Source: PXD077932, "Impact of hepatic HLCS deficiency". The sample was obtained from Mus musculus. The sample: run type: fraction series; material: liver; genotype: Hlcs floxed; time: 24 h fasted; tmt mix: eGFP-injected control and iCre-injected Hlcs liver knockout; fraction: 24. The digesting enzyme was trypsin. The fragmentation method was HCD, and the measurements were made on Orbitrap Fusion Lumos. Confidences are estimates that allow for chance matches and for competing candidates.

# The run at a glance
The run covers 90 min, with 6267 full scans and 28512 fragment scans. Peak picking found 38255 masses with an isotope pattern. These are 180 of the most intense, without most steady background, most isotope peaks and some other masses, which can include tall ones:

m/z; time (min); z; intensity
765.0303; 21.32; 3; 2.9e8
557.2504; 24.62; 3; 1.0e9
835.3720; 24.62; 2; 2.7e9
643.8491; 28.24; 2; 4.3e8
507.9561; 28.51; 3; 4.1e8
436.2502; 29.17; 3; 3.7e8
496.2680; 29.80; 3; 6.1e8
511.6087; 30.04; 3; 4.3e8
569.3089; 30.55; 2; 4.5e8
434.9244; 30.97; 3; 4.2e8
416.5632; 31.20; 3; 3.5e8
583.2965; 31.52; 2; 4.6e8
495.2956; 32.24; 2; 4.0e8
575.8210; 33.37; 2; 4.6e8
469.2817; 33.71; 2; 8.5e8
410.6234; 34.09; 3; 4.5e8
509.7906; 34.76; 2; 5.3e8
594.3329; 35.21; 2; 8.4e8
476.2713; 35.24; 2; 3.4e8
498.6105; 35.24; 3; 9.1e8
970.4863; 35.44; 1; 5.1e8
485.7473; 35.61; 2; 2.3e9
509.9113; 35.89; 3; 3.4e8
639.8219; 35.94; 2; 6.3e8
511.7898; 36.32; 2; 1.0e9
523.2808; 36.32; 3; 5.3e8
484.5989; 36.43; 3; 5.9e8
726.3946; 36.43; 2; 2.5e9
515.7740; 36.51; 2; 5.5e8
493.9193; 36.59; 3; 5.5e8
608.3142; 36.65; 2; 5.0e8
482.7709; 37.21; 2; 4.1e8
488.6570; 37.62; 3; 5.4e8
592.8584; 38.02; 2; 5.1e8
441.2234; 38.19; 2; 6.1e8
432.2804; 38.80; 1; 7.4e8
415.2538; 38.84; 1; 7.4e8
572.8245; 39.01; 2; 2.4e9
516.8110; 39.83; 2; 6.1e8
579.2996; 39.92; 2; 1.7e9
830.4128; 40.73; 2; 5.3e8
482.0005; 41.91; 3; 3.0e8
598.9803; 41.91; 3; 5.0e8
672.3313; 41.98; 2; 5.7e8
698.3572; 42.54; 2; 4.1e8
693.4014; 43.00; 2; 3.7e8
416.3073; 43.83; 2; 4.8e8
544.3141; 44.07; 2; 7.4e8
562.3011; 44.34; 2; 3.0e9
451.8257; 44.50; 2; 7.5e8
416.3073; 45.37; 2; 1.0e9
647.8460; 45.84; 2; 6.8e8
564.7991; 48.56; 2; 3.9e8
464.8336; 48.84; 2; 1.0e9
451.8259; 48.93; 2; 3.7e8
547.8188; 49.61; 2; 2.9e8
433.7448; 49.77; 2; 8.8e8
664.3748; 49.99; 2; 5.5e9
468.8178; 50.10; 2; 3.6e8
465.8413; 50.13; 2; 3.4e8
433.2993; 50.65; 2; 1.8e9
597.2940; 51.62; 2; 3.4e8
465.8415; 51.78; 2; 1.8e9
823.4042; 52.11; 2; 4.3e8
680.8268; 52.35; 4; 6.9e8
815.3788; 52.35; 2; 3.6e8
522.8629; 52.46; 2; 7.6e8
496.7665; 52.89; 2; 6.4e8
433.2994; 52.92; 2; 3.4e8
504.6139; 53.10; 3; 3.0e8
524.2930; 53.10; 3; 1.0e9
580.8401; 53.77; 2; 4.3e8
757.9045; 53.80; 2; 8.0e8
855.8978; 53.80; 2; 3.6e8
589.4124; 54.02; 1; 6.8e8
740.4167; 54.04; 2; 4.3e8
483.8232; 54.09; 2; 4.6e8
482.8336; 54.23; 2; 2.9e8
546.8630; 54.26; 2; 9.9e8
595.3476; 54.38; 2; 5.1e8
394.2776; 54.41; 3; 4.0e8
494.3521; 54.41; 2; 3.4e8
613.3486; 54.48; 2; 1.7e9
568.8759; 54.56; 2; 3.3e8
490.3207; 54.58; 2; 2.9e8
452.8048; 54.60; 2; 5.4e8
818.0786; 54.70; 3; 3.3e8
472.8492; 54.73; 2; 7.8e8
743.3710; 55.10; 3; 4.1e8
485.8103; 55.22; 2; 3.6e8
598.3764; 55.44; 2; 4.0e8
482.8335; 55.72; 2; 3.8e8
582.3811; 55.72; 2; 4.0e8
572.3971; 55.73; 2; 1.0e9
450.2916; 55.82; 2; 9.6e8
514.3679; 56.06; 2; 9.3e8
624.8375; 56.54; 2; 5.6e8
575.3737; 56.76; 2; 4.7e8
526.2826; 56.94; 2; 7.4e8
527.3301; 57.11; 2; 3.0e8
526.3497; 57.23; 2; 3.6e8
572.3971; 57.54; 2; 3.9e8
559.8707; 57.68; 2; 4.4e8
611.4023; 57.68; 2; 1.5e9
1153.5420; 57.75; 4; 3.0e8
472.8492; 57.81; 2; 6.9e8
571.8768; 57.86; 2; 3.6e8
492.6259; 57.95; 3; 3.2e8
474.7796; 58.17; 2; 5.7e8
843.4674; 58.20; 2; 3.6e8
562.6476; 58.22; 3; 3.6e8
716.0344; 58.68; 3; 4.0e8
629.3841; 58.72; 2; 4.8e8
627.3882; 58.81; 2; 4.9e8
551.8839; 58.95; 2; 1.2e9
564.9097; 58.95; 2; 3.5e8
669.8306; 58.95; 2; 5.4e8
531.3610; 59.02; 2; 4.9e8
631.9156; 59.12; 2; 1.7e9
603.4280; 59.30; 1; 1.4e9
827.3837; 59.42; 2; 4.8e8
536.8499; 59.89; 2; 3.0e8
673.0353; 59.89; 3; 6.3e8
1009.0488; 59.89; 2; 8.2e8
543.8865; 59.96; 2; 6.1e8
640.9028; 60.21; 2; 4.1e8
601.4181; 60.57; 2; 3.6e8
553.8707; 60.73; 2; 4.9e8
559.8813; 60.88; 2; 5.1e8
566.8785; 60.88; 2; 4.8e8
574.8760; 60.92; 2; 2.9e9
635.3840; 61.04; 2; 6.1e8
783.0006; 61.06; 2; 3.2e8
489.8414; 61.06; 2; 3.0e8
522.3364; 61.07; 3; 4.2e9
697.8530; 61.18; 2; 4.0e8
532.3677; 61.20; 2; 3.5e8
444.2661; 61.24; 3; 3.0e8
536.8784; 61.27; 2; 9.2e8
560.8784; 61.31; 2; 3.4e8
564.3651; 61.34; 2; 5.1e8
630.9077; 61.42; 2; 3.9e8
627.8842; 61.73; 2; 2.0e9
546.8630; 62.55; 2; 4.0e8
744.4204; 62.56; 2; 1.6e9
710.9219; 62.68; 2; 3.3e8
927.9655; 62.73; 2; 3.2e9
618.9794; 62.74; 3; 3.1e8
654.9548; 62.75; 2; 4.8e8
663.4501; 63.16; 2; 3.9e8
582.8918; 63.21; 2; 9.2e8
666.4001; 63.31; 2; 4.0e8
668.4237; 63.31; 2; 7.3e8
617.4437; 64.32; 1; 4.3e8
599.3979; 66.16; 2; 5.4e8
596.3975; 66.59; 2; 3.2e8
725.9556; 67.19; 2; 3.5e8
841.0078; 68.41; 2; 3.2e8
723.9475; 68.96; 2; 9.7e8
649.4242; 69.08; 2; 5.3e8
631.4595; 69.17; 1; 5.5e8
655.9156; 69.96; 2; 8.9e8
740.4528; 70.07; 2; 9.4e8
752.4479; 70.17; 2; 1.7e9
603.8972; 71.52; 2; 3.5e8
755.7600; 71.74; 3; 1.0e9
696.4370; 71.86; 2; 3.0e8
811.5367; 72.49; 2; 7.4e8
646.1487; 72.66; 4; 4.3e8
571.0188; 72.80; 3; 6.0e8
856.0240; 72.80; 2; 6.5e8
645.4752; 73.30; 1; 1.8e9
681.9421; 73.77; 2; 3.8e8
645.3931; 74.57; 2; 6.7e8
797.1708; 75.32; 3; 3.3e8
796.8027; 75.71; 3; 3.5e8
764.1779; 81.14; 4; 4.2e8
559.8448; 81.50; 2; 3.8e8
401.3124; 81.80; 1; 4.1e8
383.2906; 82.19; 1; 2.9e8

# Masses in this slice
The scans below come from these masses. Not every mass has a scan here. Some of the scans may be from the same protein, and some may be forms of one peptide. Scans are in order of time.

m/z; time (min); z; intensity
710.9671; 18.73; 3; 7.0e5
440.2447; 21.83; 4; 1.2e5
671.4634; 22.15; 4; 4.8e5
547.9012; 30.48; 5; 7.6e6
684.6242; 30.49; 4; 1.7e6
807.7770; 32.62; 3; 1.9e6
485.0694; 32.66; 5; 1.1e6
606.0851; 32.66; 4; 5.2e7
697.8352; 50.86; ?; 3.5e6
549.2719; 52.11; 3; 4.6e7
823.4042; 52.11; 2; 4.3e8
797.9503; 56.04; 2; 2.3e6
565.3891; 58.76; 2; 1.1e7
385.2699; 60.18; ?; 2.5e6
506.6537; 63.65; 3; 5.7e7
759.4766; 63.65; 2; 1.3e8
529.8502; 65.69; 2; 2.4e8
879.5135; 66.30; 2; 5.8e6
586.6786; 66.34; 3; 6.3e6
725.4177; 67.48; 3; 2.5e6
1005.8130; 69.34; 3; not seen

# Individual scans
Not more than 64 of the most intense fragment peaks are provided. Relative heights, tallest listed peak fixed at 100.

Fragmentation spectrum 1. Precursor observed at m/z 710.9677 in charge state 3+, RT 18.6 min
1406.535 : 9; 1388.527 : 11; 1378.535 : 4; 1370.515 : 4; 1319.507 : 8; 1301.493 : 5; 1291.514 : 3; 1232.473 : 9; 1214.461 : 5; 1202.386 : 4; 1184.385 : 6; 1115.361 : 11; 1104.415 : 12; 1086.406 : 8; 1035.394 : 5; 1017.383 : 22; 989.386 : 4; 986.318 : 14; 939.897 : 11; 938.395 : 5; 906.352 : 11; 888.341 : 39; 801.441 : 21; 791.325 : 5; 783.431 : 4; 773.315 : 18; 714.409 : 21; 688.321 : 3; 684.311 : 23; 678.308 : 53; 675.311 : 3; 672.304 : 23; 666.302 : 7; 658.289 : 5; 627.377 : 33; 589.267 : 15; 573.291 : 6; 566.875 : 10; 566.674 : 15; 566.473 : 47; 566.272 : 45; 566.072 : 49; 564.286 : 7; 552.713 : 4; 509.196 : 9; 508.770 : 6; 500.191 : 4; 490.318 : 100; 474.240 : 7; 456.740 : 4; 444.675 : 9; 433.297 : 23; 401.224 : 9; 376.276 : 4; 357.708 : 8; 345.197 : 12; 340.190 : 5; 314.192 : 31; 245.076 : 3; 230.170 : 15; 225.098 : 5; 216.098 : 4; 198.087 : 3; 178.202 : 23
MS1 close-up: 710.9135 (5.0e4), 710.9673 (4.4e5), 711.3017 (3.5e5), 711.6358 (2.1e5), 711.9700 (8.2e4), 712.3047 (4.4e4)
Assigned peaks: y1 +K(+229.16) at 376.28 | y2 +G at 433.30 | y3 +G at 490.32 | y4 +H at 627.38 | y4++ at 314.19 | y5 +S at 714.41 | y5++ at 357.71 | y6 +S at 801.44 | y6++ at 401.22 | y8++ +SQ at 508.77 | y9++ +E at 573.29 | y11++ +DD at 688.32 | b1 +(+229.16)-D at 345.20 | b2 +E at 474.24 | b3 +D at 589.27 | b6 +S(+79.97)DD at 986.32 | b7 +E at 1115.36 | b8 +S at 1202.39 | y6-H2O at 783.43 | y7-NH3++ at 456.74 | y9-H2O++ at 564.29 | b4-H3PO4 at 658.29 | b5-H3PO4 at 773.32 | b6-H3PO4 at 888.34 | b7-H3PO4 at 1017.38 | b8-H3PO4 at 1104.42 | b8-H2O at 1184.39 | b9-H3PO4 at 1232.47 | b10-H3PO4 at 1319.51 | b11-H3PO4 at 1406.54 | p-H3PO4+++ at 678.31 | SQ-H2O internal at 198.09 | SQ internal at 216.10 | SH internal at 225.10 | ED internal at 245.08 | intact tag at 230.17
Leading candidate: (+229.16)-DEDS(+79.97)DDESQSSHGGK(+229.16), probability 99%
From: E3 UFM1-protein ligase 1 (Ufl1, Q8CCJ3)

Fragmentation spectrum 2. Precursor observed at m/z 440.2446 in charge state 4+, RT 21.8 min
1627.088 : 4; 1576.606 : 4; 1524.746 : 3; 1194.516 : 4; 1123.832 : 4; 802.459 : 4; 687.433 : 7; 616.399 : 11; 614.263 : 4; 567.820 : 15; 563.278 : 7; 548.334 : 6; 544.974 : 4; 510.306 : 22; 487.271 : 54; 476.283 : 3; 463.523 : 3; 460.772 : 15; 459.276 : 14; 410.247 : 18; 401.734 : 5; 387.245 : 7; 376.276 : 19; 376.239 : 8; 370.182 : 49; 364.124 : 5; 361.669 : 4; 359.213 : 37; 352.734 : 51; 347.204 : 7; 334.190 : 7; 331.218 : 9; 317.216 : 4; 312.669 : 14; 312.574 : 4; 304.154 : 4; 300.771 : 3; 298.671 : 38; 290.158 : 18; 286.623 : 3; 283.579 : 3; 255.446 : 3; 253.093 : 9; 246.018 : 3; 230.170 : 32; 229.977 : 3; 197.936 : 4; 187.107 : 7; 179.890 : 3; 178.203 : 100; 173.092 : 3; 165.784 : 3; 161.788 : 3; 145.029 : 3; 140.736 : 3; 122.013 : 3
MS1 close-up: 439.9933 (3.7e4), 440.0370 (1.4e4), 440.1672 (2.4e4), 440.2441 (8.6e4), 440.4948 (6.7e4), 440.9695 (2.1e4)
Assigned peaks: y1 +K(+229.16) at 376.28 | y3++ +TR at 317.22 | y4++ +A at 352.73 | y5++ +N(+0.98) at 410.25 | y6++ +T at 460.77 | y7++ +V at 510.31 | y8++ +D at 567.82 | b1 +(+229.16)-E at 359.21 | b2 +Q at 487.27 | b3++ +H at 312.67 | b4++ +D at 370.18 | b8++ at 563.28 | y3-NH3 at 616.40 | y4-NH3 at 687.43 | y5-NH3 at 802.46 | y5-NH3++ at 401.73 | b3-NH3++ at 304.15 | b4-NH3++ at 361.67 | a1 at 331.22 | a2 at 459.28 | AT internal at 173.09 | HD internal at 253.09 | intact tag at 230.17
Leading candidate: (+229.16)-EQHDVTN(+0.98)ATRK(+229.16), probability 99%
From: E3 UFM1-protein ligase 1 (Ufl1, Q8CCJ3)

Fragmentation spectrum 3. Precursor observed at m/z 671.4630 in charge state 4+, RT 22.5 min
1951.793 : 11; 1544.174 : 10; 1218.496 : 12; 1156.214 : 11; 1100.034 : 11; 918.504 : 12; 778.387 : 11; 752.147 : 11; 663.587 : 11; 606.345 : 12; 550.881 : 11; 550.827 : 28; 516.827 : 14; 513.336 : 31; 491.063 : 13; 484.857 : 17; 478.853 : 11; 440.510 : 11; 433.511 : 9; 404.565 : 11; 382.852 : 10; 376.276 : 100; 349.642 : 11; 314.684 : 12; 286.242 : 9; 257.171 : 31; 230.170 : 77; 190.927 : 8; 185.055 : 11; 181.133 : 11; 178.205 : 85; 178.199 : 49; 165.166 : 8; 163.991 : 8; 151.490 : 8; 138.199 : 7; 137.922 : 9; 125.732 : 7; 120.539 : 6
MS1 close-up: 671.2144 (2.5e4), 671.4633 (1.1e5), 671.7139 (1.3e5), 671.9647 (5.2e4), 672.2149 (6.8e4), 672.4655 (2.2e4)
Assigned peaks: no ion series assigned
Leading candidate: no peptide assigned

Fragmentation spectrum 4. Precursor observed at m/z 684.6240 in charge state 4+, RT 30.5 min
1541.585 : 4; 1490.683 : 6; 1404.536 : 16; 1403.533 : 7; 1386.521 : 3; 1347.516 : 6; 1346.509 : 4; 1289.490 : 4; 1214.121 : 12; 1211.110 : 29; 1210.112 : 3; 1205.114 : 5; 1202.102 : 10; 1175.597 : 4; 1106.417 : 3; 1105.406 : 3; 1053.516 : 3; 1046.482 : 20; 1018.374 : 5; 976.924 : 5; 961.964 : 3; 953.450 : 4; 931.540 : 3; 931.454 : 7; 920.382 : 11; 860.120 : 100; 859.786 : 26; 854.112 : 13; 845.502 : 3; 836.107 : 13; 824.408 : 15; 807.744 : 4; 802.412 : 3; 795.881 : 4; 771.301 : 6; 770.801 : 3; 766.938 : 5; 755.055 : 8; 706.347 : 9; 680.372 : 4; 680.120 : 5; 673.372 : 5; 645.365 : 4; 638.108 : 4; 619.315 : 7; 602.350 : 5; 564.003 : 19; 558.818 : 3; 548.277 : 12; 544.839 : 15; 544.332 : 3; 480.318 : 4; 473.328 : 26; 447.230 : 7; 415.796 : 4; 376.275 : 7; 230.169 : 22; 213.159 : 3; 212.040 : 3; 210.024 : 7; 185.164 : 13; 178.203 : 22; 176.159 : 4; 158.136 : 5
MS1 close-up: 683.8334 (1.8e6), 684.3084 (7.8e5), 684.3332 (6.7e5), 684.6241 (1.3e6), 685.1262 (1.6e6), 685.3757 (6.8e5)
Assigned peaks: y1 +K(+229.16) at 376.28 | y2 +P at 473.33 | y3++ +K(+229.16) at 415.80 | y4++ +E at 480.32 | y5++ +E at 544.84 | y6++ +D at 602.35 | y8++ +K(+229.16)E at 845.50 | y8+++ at 564.00 | y10+++ +ED at 645.37 | y13++++ +K(+229.16)EE at 638.11 | b3 +GEK(+229.16) at 544.33 | b4 +E at 673.37 | b5 +E at 802.41 | b6 +E at 931.45 | b7 +D at 1046.48 | b10++ +K(+229.16)ED at 824.41 | b12++ +EE at 953.45 | b13+++ +K(+229.16) at 755.06 | p-H2O++++ at 680.12 | p-NH3++++ at 680.37 | intact tag at 230.17
Leading candidate: GEK(+229.16)EEEDK(+229.16)EDEEK(+229.16)PK(+229.16), probability 99%
From: Heat shock protein HSP 90-beta (Hsp90ab1, P11499)

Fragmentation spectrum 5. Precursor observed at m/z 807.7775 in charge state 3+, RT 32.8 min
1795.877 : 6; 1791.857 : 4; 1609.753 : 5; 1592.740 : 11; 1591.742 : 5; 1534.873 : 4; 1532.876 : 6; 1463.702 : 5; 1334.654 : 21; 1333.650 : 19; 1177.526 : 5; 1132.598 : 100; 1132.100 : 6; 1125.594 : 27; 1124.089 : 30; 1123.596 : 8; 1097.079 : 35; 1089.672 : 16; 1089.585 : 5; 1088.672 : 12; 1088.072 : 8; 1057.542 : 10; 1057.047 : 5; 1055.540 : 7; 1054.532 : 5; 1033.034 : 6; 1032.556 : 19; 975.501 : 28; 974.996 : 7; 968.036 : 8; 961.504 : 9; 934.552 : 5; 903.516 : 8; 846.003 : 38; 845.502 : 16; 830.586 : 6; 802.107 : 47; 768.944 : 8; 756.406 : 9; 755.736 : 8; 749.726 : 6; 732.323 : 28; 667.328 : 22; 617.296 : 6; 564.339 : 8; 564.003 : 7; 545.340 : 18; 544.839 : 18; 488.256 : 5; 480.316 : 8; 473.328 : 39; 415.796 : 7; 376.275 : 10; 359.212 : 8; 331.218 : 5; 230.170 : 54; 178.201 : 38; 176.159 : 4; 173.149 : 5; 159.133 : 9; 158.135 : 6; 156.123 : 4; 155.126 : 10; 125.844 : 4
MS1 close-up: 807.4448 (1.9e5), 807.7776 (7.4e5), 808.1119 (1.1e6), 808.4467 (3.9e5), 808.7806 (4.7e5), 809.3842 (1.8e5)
Compared with scan 4, the neutral mass is about 314.16 Da lighter. Recurring here: that scan's y1, y2, y3++, y4++, y5++ and y8++. Shifted by that mass, divided by the ion's charge: scan 4's b4 to 359.21 (b1 here), b5 to 488.26 (b2 here), b6 to 617.30 (b3 here), b7 to 732.32 (b4 here), b10++ to 667.33 (b7++ here).
Assigned peaks: y1 +K(+229.16) at 376.28 | y2 +P at 473.33 | y3 +K(+229.16) at 830.59 | y3++ at 415.80 | y4++ +E at 480.32 | y5 +E at 1088.67 | y5++ at 544.84 | y8++ +K(+229.16)ED at 845.50 | b1 +(+229.16)-E at 359.21 | b2 +E at 488.26 | b3 +E at 617.30 | b4 +D at 732.32 | b5 +K(+229.16) at 1089.59 | b7 +ED at 1333.65 | b7++ at 667.33 | b9 +EE at 1591.74 | b10++ +K(+229.16) at 975.00 | a1 at 331.22 | p-NH3+++ at 802.11 | intact tag at 230.17 | y5++ iso1 at 545.34 | y5 iso1 at 1089.67 | b7 iso1 at 1334.65
Leading candidate: (+229.16)-EEEDK(+229.16)EDEEK(+229.16)PK(+229.16), probability 99%
From: Heat shock protein HSP 90-beta (Hsp90ab1, P11499)

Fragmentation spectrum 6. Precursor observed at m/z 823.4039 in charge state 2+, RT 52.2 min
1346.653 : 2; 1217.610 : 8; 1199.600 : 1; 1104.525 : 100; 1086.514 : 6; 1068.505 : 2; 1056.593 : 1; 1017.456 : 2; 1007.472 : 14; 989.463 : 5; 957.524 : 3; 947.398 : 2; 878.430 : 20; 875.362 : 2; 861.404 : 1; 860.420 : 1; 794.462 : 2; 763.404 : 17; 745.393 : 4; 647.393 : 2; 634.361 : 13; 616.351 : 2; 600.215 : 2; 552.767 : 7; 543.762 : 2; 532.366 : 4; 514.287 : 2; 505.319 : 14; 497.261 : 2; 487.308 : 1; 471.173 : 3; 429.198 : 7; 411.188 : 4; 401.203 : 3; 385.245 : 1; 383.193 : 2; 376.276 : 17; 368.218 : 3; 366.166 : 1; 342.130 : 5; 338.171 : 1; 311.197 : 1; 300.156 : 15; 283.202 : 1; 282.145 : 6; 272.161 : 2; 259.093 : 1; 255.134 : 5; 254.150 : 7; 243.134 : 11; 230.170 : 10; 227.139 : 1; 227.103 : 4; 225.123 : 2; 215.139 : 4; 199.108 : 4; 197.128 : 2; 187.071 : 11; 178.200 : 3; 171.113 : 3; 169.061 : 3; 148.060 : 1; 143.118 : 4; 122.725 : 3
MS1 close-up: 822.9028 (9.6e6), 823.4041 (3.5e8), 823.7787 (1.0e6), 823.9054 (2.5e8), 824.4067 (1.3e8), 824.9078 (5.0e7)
Assigned peaks: y1 +K(+229.16) at 376.28 | y2 +E at 505.32 | y3 +E at 634.36 | y4 +E at 763.40 | y5 +D at 878.43 | y6 +E at 1007.47 | y7 +P at 1104.53 | y7++ at 552.77 | y8 +L at 1217.61 | y9 +E at 1346.65 | b2 +EG at 187.07 | b3 +L at 300.16 | b4 +E at 429.20 | y2-H2O at 487.31 | y3-H2O at 616.35 | y4-H2O at 745.39 | y5-H2O at 860.42 | y5-NH3 at 861.40 | y6-H2O at 989.46 | y7-H2O at 1086.51 | y7-H2O++ at 543.76 | y8-H2O at 1199.60 | b2-H2O at 169.06 | b3-H2O at 282.15 | b4-H2O at 411.19 | a3 at 272.16 | a4 at 401.20 | GL-CO internal at 143.12 | GL internal at 171.11 | PE-CO internal at 199.11 | LE-CO internal at 215.14 | LE-H2O internal at 225.12 | PE internal at 227.10 | LE internal at 243.13 | EE internal at 259.09 | PED internal at 342.13 | PEDE internal at 471.17 | PEDEE internal at 600.22 | intact tag at 230.17
Leading candidate: EGLELPEDEEEK(+229.16), probability 99%
From: Heat shock protein HSP 90-beta (Hsp90ab1, P11499) (or a close relative)

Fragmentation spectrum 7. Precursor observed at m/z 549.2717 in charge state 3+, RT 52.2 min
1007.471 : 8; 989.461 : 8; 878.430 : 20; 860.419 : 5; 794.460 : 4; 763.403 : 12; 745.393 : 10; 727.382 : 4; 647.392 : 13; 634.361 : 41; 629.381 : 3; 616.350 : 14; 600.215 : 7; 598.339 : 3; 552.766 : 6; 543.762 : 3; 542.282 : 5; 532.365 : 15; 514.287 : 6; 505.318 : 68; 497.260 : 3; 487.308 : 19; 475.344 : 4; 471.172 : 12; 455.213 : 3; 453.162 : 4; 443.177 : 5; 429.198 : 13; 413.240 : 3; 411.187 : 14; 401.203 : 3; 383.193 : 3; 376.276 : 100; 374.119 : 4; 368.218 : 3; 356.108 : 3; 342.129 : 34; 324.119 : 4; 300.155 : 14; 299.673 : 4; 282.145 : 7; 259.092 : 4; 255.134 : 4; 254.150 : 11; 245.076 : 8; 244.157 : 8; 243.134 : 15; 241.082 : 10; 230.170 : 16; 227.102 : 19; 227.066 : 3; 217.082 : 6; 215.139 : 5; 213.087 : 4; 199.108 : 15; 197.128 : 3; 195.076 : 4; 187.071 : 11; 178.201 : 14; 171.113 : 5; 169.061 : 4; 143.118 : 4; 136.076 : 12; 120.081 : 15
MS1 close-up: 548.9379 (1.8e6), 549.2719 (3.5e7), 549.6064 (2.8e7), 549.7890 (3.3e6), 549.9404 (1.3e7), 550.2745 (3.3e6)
The same neutral mass as scan 6, in a different charge state and at about the same time. The peaks in common include scan 6's b4, y1, y2, y3, y4, y5, y6 and y7++.
Assigned peaks: y1 +K(+229.16) at 376.28 | y2 +E at 505.32 | y3 +E at 634.36 | y4 +E at 763.40 | y5 +D at 878.43 | y6 +E at 1007.47 | y7++ +P at 552.77 | b2 +EG at 187.07 | b3 +L at 300.16 | b4 +E at 429.20 | b5 +L at 542.28 | y2-H2O at 487.31 | y2-H2O++ at 244.16 | y3-H2O at 616.35 | y4-H2O at 745.39 | y5-H2O at 860.42 | y6-H2O at 989.46 | y7-H2O++ at 543.76 | b2-H2O at 169.06 | b3-H2O at 282.15 | b4-H2O at 411.19 | a4 at 401.20 | a5 at 514.29 | GL-CO internal at 143.12 | GL internal at 171.11 | PE-CO internal at 199.11 | LE-CO internal at 215.14 | ED-CO internal at 217.08 | ED-H2O internal at 227.07 | PE internal at 227.10 | EE-H2O internal at 241.08 | LE internal at 243.13 | ED internal at 245.08 | EE internal at 259.09 | PED-H2O internal at 324.12 | PED internal at 342.13 | EDE-H2O internal at 356.11 | EDE internal at 374.12 | GLEL internal at 413.24 | LPED internal at 455.21 | PEDE internal at 471.17 | PEDEE internal at 600.22 | intact tag at 230.17
Leading candidate: EGLELPEDEEEK(+229.16), probability 99%
From: Heat shock protein HSP 90-beta (Hsp90ab1, P11499) (or a close relative)

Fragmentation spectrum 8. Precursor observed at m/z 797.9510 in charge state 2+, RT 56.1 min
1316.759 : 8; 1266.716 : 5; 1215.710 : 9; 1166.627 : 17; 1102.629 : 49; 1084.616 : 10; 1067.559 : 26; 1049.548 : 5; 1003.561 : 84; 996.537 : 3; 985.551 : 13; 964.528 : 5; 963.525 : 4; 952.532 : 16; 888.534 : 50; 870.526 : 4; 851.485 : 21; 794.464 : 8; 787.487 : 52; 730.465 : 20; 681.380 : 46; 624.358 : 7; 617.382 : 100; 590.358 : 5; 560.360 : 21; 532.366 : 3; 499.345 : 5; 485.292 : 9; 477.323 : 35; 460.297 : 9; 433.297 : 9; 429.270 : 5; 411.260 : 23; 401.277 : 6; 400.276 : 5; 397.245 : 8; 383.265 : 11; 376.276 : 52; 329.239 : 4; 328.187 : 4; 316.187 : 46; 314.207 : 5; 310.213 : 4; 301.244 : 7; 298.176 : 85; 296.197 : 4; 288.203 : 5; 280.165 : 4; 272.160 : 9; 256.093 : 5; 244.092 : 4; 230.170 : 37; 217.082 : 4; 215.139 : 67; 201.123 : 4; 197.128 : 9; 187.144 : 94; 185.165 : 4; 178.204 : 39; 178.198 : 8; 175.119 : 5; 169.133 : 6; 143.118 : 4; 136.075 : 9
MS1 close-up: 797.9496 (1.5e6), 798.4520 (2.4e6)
Assigned peaks: y1 +K(+229.16) at 376.28 | y2 +T at 477.32 | y3 +M(+15.99) at 624.36 | y4 +G at 681.38 | y5 +I at 794.46 | y6 +G at 851.49 | y7 +T at 952.53 | y8 +D at 1067.56 | y9 +V at 1166.63 | b2 +TL at 215.14 | b3 +T at 316.19 | b4 +I at 429.27 | y2-NH3 at 460.30 | y3-CH4SO at 560.36 | y4-CH4SO at 617.38 | y5-CH4SO at 730.47 | y6-CH4SO at 787.49 | y7-CH4SO at 888.53 | y8-CH4SO at 1003.56 | y8-H2O at 1049.55 | y9-CH4SO at 1102.63 | y10-CH4SO at 1215.71 | y11-CH4SO at 1316.76 | b2-H2O at 197.13 | b3-H2O at 298.18 | b4-H2O at 411.26 | a2 at 187.14 | a4 at 401.28 | DT internal at 217.08 | TGI internal at 272.16 | TIV-H2O internal at 296.20 | TIV internal at 314.21 | IVD internal at 328.19 | intact tag at 230.17
Leading candidate: TLTIVDTGIGM(+15.99)TK(+229.16), probability 50%; alternatively TLTLVDTGIGM(+15.99)TK(+229.16), probability 50%
Mass alone cannot separate the I and L versions.
From: Heat shock protein HSP 90-beta (Hsp90ab1, P11499) (or a close relative)

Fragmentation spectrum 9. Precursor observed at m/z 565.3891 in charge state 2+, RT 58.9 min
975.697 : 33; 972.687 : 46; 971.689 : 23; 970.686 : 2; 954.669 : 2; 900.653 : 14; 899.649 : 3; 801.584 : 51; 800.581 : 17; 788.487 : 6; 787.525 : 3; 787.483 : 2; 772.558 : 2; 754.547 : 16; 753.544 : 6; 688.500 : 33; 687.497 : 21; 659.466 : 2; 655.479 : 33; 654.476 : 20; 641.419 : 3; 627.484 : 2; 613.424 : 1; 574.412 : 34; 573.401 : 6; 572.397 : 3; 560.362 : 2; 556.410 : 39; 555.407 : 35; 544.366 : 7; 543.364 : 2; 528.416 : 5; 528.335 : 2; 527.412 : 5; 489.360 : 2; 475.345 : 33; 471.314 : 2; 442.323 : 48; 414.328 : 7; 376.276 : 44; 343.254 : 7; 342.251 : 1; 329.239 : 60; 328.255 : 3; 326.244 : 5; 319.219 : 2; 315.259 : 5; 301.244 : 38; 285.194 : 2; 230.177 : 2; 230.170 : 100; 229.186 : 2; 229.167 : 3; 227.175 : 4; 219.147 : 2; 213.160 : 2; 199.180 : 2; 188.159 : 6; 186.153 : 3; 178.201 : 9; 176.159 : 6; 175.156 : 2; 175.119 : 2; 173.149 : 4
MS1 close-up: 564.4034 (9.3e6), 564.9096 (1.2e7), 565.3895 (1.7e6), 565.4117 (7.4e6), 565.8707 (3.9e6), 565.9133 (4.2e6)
Assigned peaks: y1 +K(+229.16) at 376.28 | y2 +I at 489.36 | y4 +GL at 659.47 | y6 +GA at 787.53 | b1 +(+229.16)-L at 343.25 | b3 +GA at 471.31 | b4 +G at 528.34 | b5 +L at 641.42 | a1 at 315.26 | a5 at 613.42 | intact tag at 230.17
Leading candidate: (+229.16)-LGAGLIK(+229.16), probability 90%
From: Lipase maturation factor 1 (Lmf1, Q3U3R4)

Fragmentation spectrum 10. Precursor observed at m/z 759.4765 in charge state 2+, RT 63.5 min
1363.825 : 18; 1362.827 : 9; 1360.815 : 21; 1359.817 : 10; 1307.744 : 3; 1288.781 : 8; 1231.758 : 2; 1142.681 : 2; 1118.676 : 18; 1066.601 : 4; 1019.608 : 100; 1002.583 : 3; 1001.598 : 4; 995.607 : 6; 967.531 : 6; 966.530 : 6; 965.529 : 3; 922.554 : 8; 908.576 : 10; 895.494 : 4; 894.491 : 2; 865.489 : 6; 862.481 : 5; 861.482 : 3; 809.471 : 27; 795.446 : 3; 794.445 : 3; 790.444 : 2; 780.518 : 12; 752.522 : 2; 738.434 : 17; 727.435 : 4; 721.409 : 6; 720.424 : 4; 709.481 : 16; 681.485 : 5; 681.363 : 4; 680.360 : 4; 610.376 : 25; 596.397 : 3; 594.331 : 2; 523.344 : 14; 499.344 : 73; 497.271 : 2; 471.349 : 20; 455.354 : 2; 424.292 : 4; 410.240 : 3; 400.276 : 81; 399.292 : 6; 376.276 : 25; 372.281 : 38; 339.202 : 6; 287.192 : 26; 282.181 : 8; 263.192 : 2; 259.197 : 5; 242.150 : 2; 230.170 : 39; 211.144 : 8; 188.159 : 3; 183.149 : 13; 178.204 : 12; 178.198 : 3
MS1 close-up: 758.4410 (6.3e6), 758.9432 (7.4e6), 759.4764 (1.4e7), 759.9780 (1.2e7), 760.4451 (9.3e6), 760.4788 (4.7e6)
Assigned peaks: y1 +K(+229.16) at 376.28 | y2 +F at 523.34 | y3 +S at 610.38 | y4 +Q at 738.43 | y5 +A at 809.47 | y6 +L at 922.55 | y7 +P at 1019.61 | y8 +V at 1118.68 | y9 +I at 1231.76 | b1 +(+229.16)-G at 287.19 | b2 +I at 400.28 | b3 +V at 499.34 | b4 +P at 596.40 | b5 +L at 709.48 | b6 +A at 780.52 | b7 +Q at 908.58 | b8 +S at 995.61 | b9 +F at 1142.68 | y4-H2O at 720.42 | y4-NH3 at 721.41 | y7-H2O at 1001.60 | y7-NH3 at 1002.58 | a1 at 259.20 | a2 at 372.28 | a3 at 471.35 | a5 at 681.49 | a6 at 752.52 | PL-CO internal at 183.15 | PL internal at 211.14 | PLA internal at 282.18 | PLAQ internal at 410.24 | PLAQS internal at 497.27 | intact tag at 230.17
Leading candidate: (+229.16)-GIVPLAQSFK(+229.16), probability 99%
From: Aldo-keto reductase family 1 member C13 (Akr1c13, Q8VC28)

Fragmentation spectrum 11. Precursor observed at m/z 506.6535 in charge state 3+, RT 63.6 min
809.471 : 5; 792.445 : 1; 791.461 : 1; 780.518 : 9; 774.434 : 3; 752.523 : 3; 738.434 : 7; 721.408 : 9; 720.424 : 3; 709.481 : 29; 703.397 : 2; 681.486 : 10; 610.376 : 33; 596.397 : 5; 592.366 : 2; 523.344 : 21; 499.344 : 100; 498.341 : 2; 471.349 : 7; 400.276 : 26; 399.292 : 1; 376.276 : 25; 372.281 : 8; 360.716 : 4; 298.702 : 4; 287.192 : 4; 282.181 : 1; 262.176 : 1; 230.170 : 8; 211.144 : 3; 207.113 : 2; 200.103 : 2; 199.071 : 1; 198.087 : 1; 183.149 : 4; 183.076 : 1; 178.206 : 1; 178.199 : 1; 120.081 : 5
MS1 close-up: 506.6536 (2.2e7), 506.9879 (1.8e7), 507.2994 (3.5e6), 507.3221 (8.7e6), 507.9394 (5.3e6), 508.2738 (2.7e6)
Same neutral mass as scan 10, in a different charge state and at about the same time. Shared peaks include that scan's b4, b5, b6, y1, y2, y3, y4 and y5.
Assigned peaks: y1 +K(+229.16) at 376.28 | y2 +F at 523.34 | y2++ at 262.18 | y3 +S at 610.38 | y4 +Q at 738.43 | y5 +A at 809.47 | b1 +(+229.16)-G at 287.19 | b2 +I at 400.28 | b3 +V at 499.34 | b4 +P at 596.40 | b5 +L at 709.48 | b6 +A at 780.52 | y3-H2O at 592.37 | y4-H2O at 720.42 | y4-NH3 at 721.41 | y4-H2O++ at 360.72 | y5-H2O at 791.46 | y5-NH3 at 792.45 | a2 at 372.28 | a3 at 471.35 | a5 at 681.49 | a6 at 752.52 | PL-CO internal at 183.15 | AQ internal at 200.10 | PL internal at 211.14 | PLA internal at 282.18 | imm F at 120.08 | intact tag at 230.17
Leading candidate: (+229.16)-GIVPLAQSFK(+229.16), probability 99%
From: Aldo-keto reductase family 1 member C13 (Akr1c13, Q8VC28)

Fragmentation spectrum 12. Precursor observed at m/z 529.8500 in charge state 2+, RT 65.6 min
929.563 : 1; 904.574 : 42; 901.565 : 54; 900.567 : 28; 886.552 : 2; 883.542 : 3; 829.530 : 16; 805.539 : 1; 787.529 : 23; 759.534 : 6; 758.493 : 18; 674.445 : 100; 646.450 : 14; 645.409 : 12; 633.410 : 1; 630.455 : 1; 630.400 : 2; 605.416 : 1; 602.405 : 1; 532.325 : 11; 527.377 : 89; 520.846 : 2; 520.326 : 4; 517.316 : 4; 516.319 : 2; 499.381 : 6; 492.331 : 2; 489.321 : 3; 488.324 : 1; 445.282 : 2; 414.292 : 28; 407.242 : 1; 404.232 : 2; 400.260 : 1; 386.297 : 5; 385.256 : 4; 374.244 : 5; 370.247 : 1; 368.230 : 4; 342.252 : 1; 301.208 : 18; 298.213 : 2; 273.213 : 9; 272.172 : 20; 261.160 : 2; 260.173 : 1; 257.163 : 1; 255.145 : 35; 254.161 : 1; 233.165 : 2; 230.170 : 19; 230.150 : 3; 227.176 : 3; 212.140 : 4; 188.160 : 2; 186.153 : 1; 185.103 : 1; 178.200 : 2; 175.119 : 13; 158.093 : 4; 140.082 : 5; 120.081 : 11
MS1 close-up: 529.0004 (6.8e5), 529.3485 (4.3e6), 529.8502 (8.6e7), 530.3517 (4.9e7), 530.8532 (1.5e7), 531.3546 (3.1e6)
Assigned peaks: y1 +R at 175.12 | y2 +P at 272.17 | y3 +I at 385.26 | y4 +F at 532.33 | y5 +L at 645.41 | y6 +L at 758.49 | b1 +(+229.16)-A at 301.21 | b2 +L at 414.29 | b3 +L at 527.38 | b4 +F at 674.45 | b5 +I at 787.53 | y1-NH3 at 158.09 | y2-H2O at 254.16 | y2-NH3 at 255.15 | y3-NH3 at 368.23 | a1 at 273.21 | a2 at 386.30 | a3 at 499.38 | a4 at 646.45 | a5 at 759.53 | p-H2O++ at 520.85 | LL internal at 227.18 | LF-CO internal at 233.17 | LF internal at 261.16 | LLF internal at 374.24 | imm F at 120.08 | intact tag at 230.17
Leading candidate: (+229.16)-ALLFIPR, probability 98%
From: Heat shock protein HSP 90-beta (Hsp90ab1, P11499) (or a close relative)

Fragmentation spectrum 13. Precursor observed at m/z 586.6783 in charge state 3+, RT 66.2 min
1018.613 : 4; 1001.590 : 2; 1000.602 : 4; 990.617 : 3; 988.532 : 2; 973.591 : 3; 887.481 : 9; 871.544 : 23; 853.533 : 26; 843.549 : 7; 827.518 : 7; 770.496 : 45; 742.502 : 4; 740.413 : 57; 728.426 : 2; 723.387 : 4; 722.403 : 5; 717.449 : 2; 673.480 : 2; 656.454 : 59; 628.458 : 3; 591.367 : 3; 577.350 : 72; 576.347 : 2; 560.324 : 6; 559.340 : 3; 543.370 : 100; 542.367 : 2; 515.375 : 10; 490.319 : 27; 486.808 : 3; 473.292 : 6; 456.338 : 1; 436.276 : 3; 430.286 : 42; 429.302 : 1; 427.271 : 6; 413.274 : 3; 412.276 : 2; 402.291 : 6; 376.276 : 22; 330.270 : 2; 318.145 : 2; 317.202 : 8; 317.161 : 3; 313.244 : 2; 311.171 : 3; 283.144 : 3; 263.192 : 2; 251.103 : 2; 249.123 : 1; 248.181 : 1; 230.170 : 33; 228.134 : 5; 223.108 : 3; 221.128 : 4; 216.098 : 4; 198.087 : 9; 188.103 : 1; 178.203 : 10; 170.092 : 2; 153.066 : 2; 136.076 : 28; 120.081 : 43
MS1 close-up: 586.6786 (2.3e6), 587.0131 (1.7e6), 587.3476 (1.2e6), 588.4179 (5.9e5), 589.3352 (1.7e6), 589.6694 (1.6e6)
Assigned peaks: y1 +K(+229.16) at 376.28 | y2 +N at 490.32 | y3 +S at 577.35 | y4 +Y at 740.41 | y5 +F at 887.48 | y6 +T at 988.53 | b1 +(+229.16)-S at 317.20 | b2 +L at 430.29 | b3 +I at 543.37 | b4 +I at 656.45 | b5 +N at 770.50 | b6 +T at 871.54 | b7 +F at 1018.61 | y2-NH3 at 473.29 | y3-H2O at 559.34 | y3-NH3 at 560.32 | y4-H2O at 722.40 | y4-NH3 at 723.39 | b2-H2O at 412.28 | b6-H2O at 853.53 | b7-H2O at 1000.60 | b7-NH3 at 1001.59 | a2 at 402.29 | a3 at 515.38 | a4 at 628.46 | a5 at 742.50 | a6 at 843.55 | a7 at 990.62 | NT-CO internal at 188.10 | NT-H2O internal at 198.09 | NT internal at 216.10 | TF-CO internal at 221.13 | YS-CO internal at 223.11 | IN internal at 228.13 | TF internal at 249.12 | YS internal at 251.10 | imm F at 120.08 | imm Y at 136.08 | intact tag at 230.17
Leading candidate: (+229.16)-SLIINTFYSNK(+229.16), probability 99%
From: Heat shock protein HSP 90-beta (Hsp90ab1, P11499) (or a close relative)

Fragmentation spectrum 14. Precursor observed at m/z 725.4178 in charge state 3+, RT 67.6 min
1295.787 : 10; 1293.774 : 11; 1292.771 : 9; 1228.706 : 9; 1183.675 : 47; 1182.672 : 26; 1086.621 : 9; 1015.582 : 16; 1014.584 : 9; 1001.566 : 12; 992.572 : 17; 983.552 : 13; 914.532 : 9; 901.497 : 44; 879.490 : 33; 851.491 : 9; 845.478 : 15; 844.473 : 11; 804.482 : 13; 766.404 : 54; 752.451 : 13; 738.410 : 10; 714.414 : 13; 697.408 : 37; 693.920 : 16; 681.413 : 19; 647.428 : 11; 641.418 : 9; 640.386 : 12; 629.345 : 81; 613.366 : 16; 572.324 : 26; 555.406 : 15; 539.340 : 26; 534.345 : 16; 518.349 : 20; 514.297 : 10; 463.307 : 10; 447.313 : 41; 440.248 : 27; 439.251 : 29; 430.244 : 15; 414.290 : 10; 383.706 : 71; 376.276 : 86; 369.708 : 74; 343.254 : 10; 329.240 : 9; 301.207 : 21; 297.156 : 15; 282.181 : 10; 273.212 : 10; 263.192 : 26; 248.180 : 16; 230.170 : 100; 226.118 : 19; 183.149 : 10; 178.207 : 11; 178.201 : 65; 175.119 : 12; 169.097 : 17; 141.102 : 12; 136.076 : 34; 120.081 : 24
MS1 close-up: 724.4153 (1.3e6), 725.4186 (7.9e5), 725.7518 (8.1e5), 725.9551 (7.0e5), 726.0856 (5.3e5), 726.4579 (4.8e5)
Assigned peaks: y1 +K(+229.16) at 376.28 | y2 +Y at 539.34 | y3 +T at 640.39 | y4 +G at 697.41 | y5 +F at 844.47 | y6 +G at 901.50 | y7 +L at 1014.58 | y9 +PA at 1182.67 | b1 +(+229.16)-L at 343.25 | b3 +ND at 572.32 | b4 +G at 629.35 | b5 +H at 766.40 | b5++ at 383.71 | b6 +L at 879.49 | b6++ at 440.25 | b7 +I at 992.57 | a5 at 738.41 | a6 at 851.49 | PA-CO internal at 141.10 | PA internal at 169.10 | IPA internal at 282.18 | imm F at 120.08 | imm Y at 136.08 | intact tag at 230.17
Leading candidate: (+229.16)-LNDGHLIPALGFGTYK(+229.16), probability 99%
From: Aldo-keto reductase family 1 member C13 (Akr1c13, Q8VC28)

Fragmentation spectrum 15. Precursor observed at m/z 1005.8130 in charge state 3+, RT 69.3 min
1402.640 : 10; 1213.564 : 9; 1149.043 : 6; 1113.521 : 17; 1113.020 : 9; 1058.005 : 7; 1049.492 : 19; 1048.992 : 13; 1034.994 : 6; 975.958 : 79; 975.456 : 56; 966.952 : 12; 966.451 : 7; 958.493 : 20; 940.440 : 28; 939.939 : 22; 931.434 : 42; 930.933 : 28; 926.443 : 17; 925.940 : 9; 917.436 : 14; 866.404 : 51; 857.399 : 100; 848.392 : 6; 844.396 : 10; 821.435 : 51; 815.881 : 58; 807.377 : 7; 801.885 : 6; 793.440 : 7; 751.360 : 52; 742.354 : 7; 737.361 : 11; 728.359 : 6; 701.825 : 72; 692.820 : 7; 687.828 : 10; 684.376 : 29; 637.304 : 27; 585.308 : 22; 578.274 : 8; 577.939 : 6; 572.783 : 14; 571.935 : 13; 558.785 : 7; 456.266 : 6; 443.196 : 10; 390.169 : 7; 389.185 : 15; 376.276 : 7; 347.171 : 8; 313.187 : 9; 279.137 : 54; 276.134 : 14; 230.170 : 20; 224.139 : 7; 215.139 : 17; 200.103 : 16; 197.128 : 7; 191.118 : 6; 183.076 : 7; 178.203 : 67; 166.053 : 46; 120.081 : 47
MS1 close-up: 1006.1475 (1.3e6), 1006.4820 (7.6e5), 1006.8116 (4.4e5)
Assigned peaks: y1 +M(+15.99) at 166.05 | y2 +L at 279.14 | b2 +(+229.16)-PE at 456.27 | b3 +E at 585.31 | b4 +V at 684.38 | b5 +H at 821.44 | b6 +H at 958.49 | b8++ +GE at 572.78 | b9++ +E at 637.30 | b10 +E at 1402.64 | b10++ at 701.83 | b11++ +V at 751.36 | b12++ +E at 815.88 | b13++ +T at 866.40 | b14++ +F at 939.94 | b15++ +A at 975.46 | b16++ +F at 1048.99 | b17++ +Q at 1113.02 | y2-CH4SO at 215.14 | y3-H2O at 389.19 | y3-NH3 at 390.17 | y9-NH3 at 1049.49 | b10-H2O++ at 692.82 | b11-H2O++ at 742.35 | b13-H2O++ at 857.40 | b14-H2O++ at 930.93 | b15-H2O++ at 966.45 | a5 at 793.44 | QA internal at 200.10 | FQ internal at 276.13 | IAQ internal at 313.19 | AFQ internal at 347.17 | imm F at 120.08 | intact tag at 230.17 | b14-H2O++ iso1 at 931.43 | b14++ iso1 at 940.44 | b15-H2O++ iso1 at 966.95 | b15++ iso1 at 975.96 | b17++ iso1 at 1113.52
Leading candidate: (+229.16)-PEEVHHGEEEVETFAFQAEIAQLM(+15.99), probability 99%
From: Heat shock protein HSP 90-beta (Hsp90ab1, P11499)

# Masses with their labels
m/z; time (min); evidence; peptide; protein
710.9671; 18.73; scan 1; (+229.16)-DEDS(+79.97)DDESQSSHGGK(+229.16); Ufl1
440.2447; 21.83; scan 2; (+229.16)-EQHDVTN(+0.98)ATRK(+229.16); Ufl1
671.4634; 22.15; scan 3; not assigned; -
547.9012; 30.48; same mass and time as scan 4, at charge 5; GEK(+229.16)EEEDK(+229.16)EDEEK(+229.16)PK(+229.16); Hsp90ab1
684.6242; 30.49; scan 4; GEK(+229.16)EEEDK(+229.16)EDEEK(+229.16)PK(+229.16); Hsp90ab1
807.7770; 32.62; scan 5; (+229.16)-EEEDK(+229.16)EDEEK(+229.16)PK(+229.16); Hsp90ab1
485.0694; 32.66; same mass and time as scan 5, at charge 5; (+229.16)-EEEDK(+229.16)EDEEK(+229.16)PK(+229.16); Hsp90ab1
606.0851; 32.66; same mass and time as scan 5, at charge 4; (+229.16)-EEEDK(+229.16)EDEEK(+229.16)PK(+229.16); Hsp90ab1
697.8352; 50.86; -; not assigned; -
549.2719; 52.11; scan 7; EGLELPEDEEEK(+229.16); Hsp90ab1 (or a close relative)
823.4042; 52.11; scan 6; EGLELPEDEEEK(+229.16); Hsp90ab1 (or a close relative)
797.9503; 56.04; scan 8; TLTIVDTGIGM(+15.99)TK(+229.16) (I or L uncertain); Hsp90ab1 (or a close relative)
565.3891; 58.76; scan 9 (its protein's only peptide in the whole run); (+229.16)-LGAGLIK(+229.16); Lmf1 (rests on one peptide)
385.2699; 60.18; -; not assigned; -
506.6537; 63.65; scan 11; (+229.16)-GIVPLAQSFK(+229.16); Akr1c13
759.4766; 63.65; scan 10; (+229.16)-GIVPLAQSFK(+229.16); Akr1c13
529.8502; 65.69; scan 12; (+229.16)-ALLFIPR; Hsp90ab1 (or a close relative)
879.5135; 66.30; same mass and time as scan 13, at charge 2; (+229.16)-SLIINTFYSNK(+229.16); Hsp90ab1 (or a close relative)
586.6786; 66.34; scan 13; (+229.16)-SLIINTFYSNK(+229.16); Hsp90ab1 (or a close relative)
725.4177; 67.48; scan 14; (+229.16)-LNDGHLIPALGFGTYK(+229.16); Akr1c13
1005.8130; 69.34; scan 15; (+229.16)-PEEVHHGEEEVETFAFQAEIAQLM(+15.99); Hsp90ab1

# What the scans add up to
- Scans 1 and 2: 2 peptides of E3 UFM1-protein ligase 1 (Ufl1, Q8CCJ3). These scans cover residues 455-469 and 759-769 of its 793 residues.
- Scans 4, 5, 6, 7, 8, 12, 13 and 15: 7 peptides of Heat shock protein HSP 90-beta (Hsp90ab1, P11499). These scans cover residues 2-36, 83-95, 235-249, 331-337 and 539-550 of its 724 residues. 4 of the peptides could also come from a close relative.
- Scans 10, 11 and 14: 2 peptides of Aldo-keto reductase family 1 member C13 (Akr1c13, Q8VC28). These scans cover residues 10-25 and 264-273 of its 323 residues.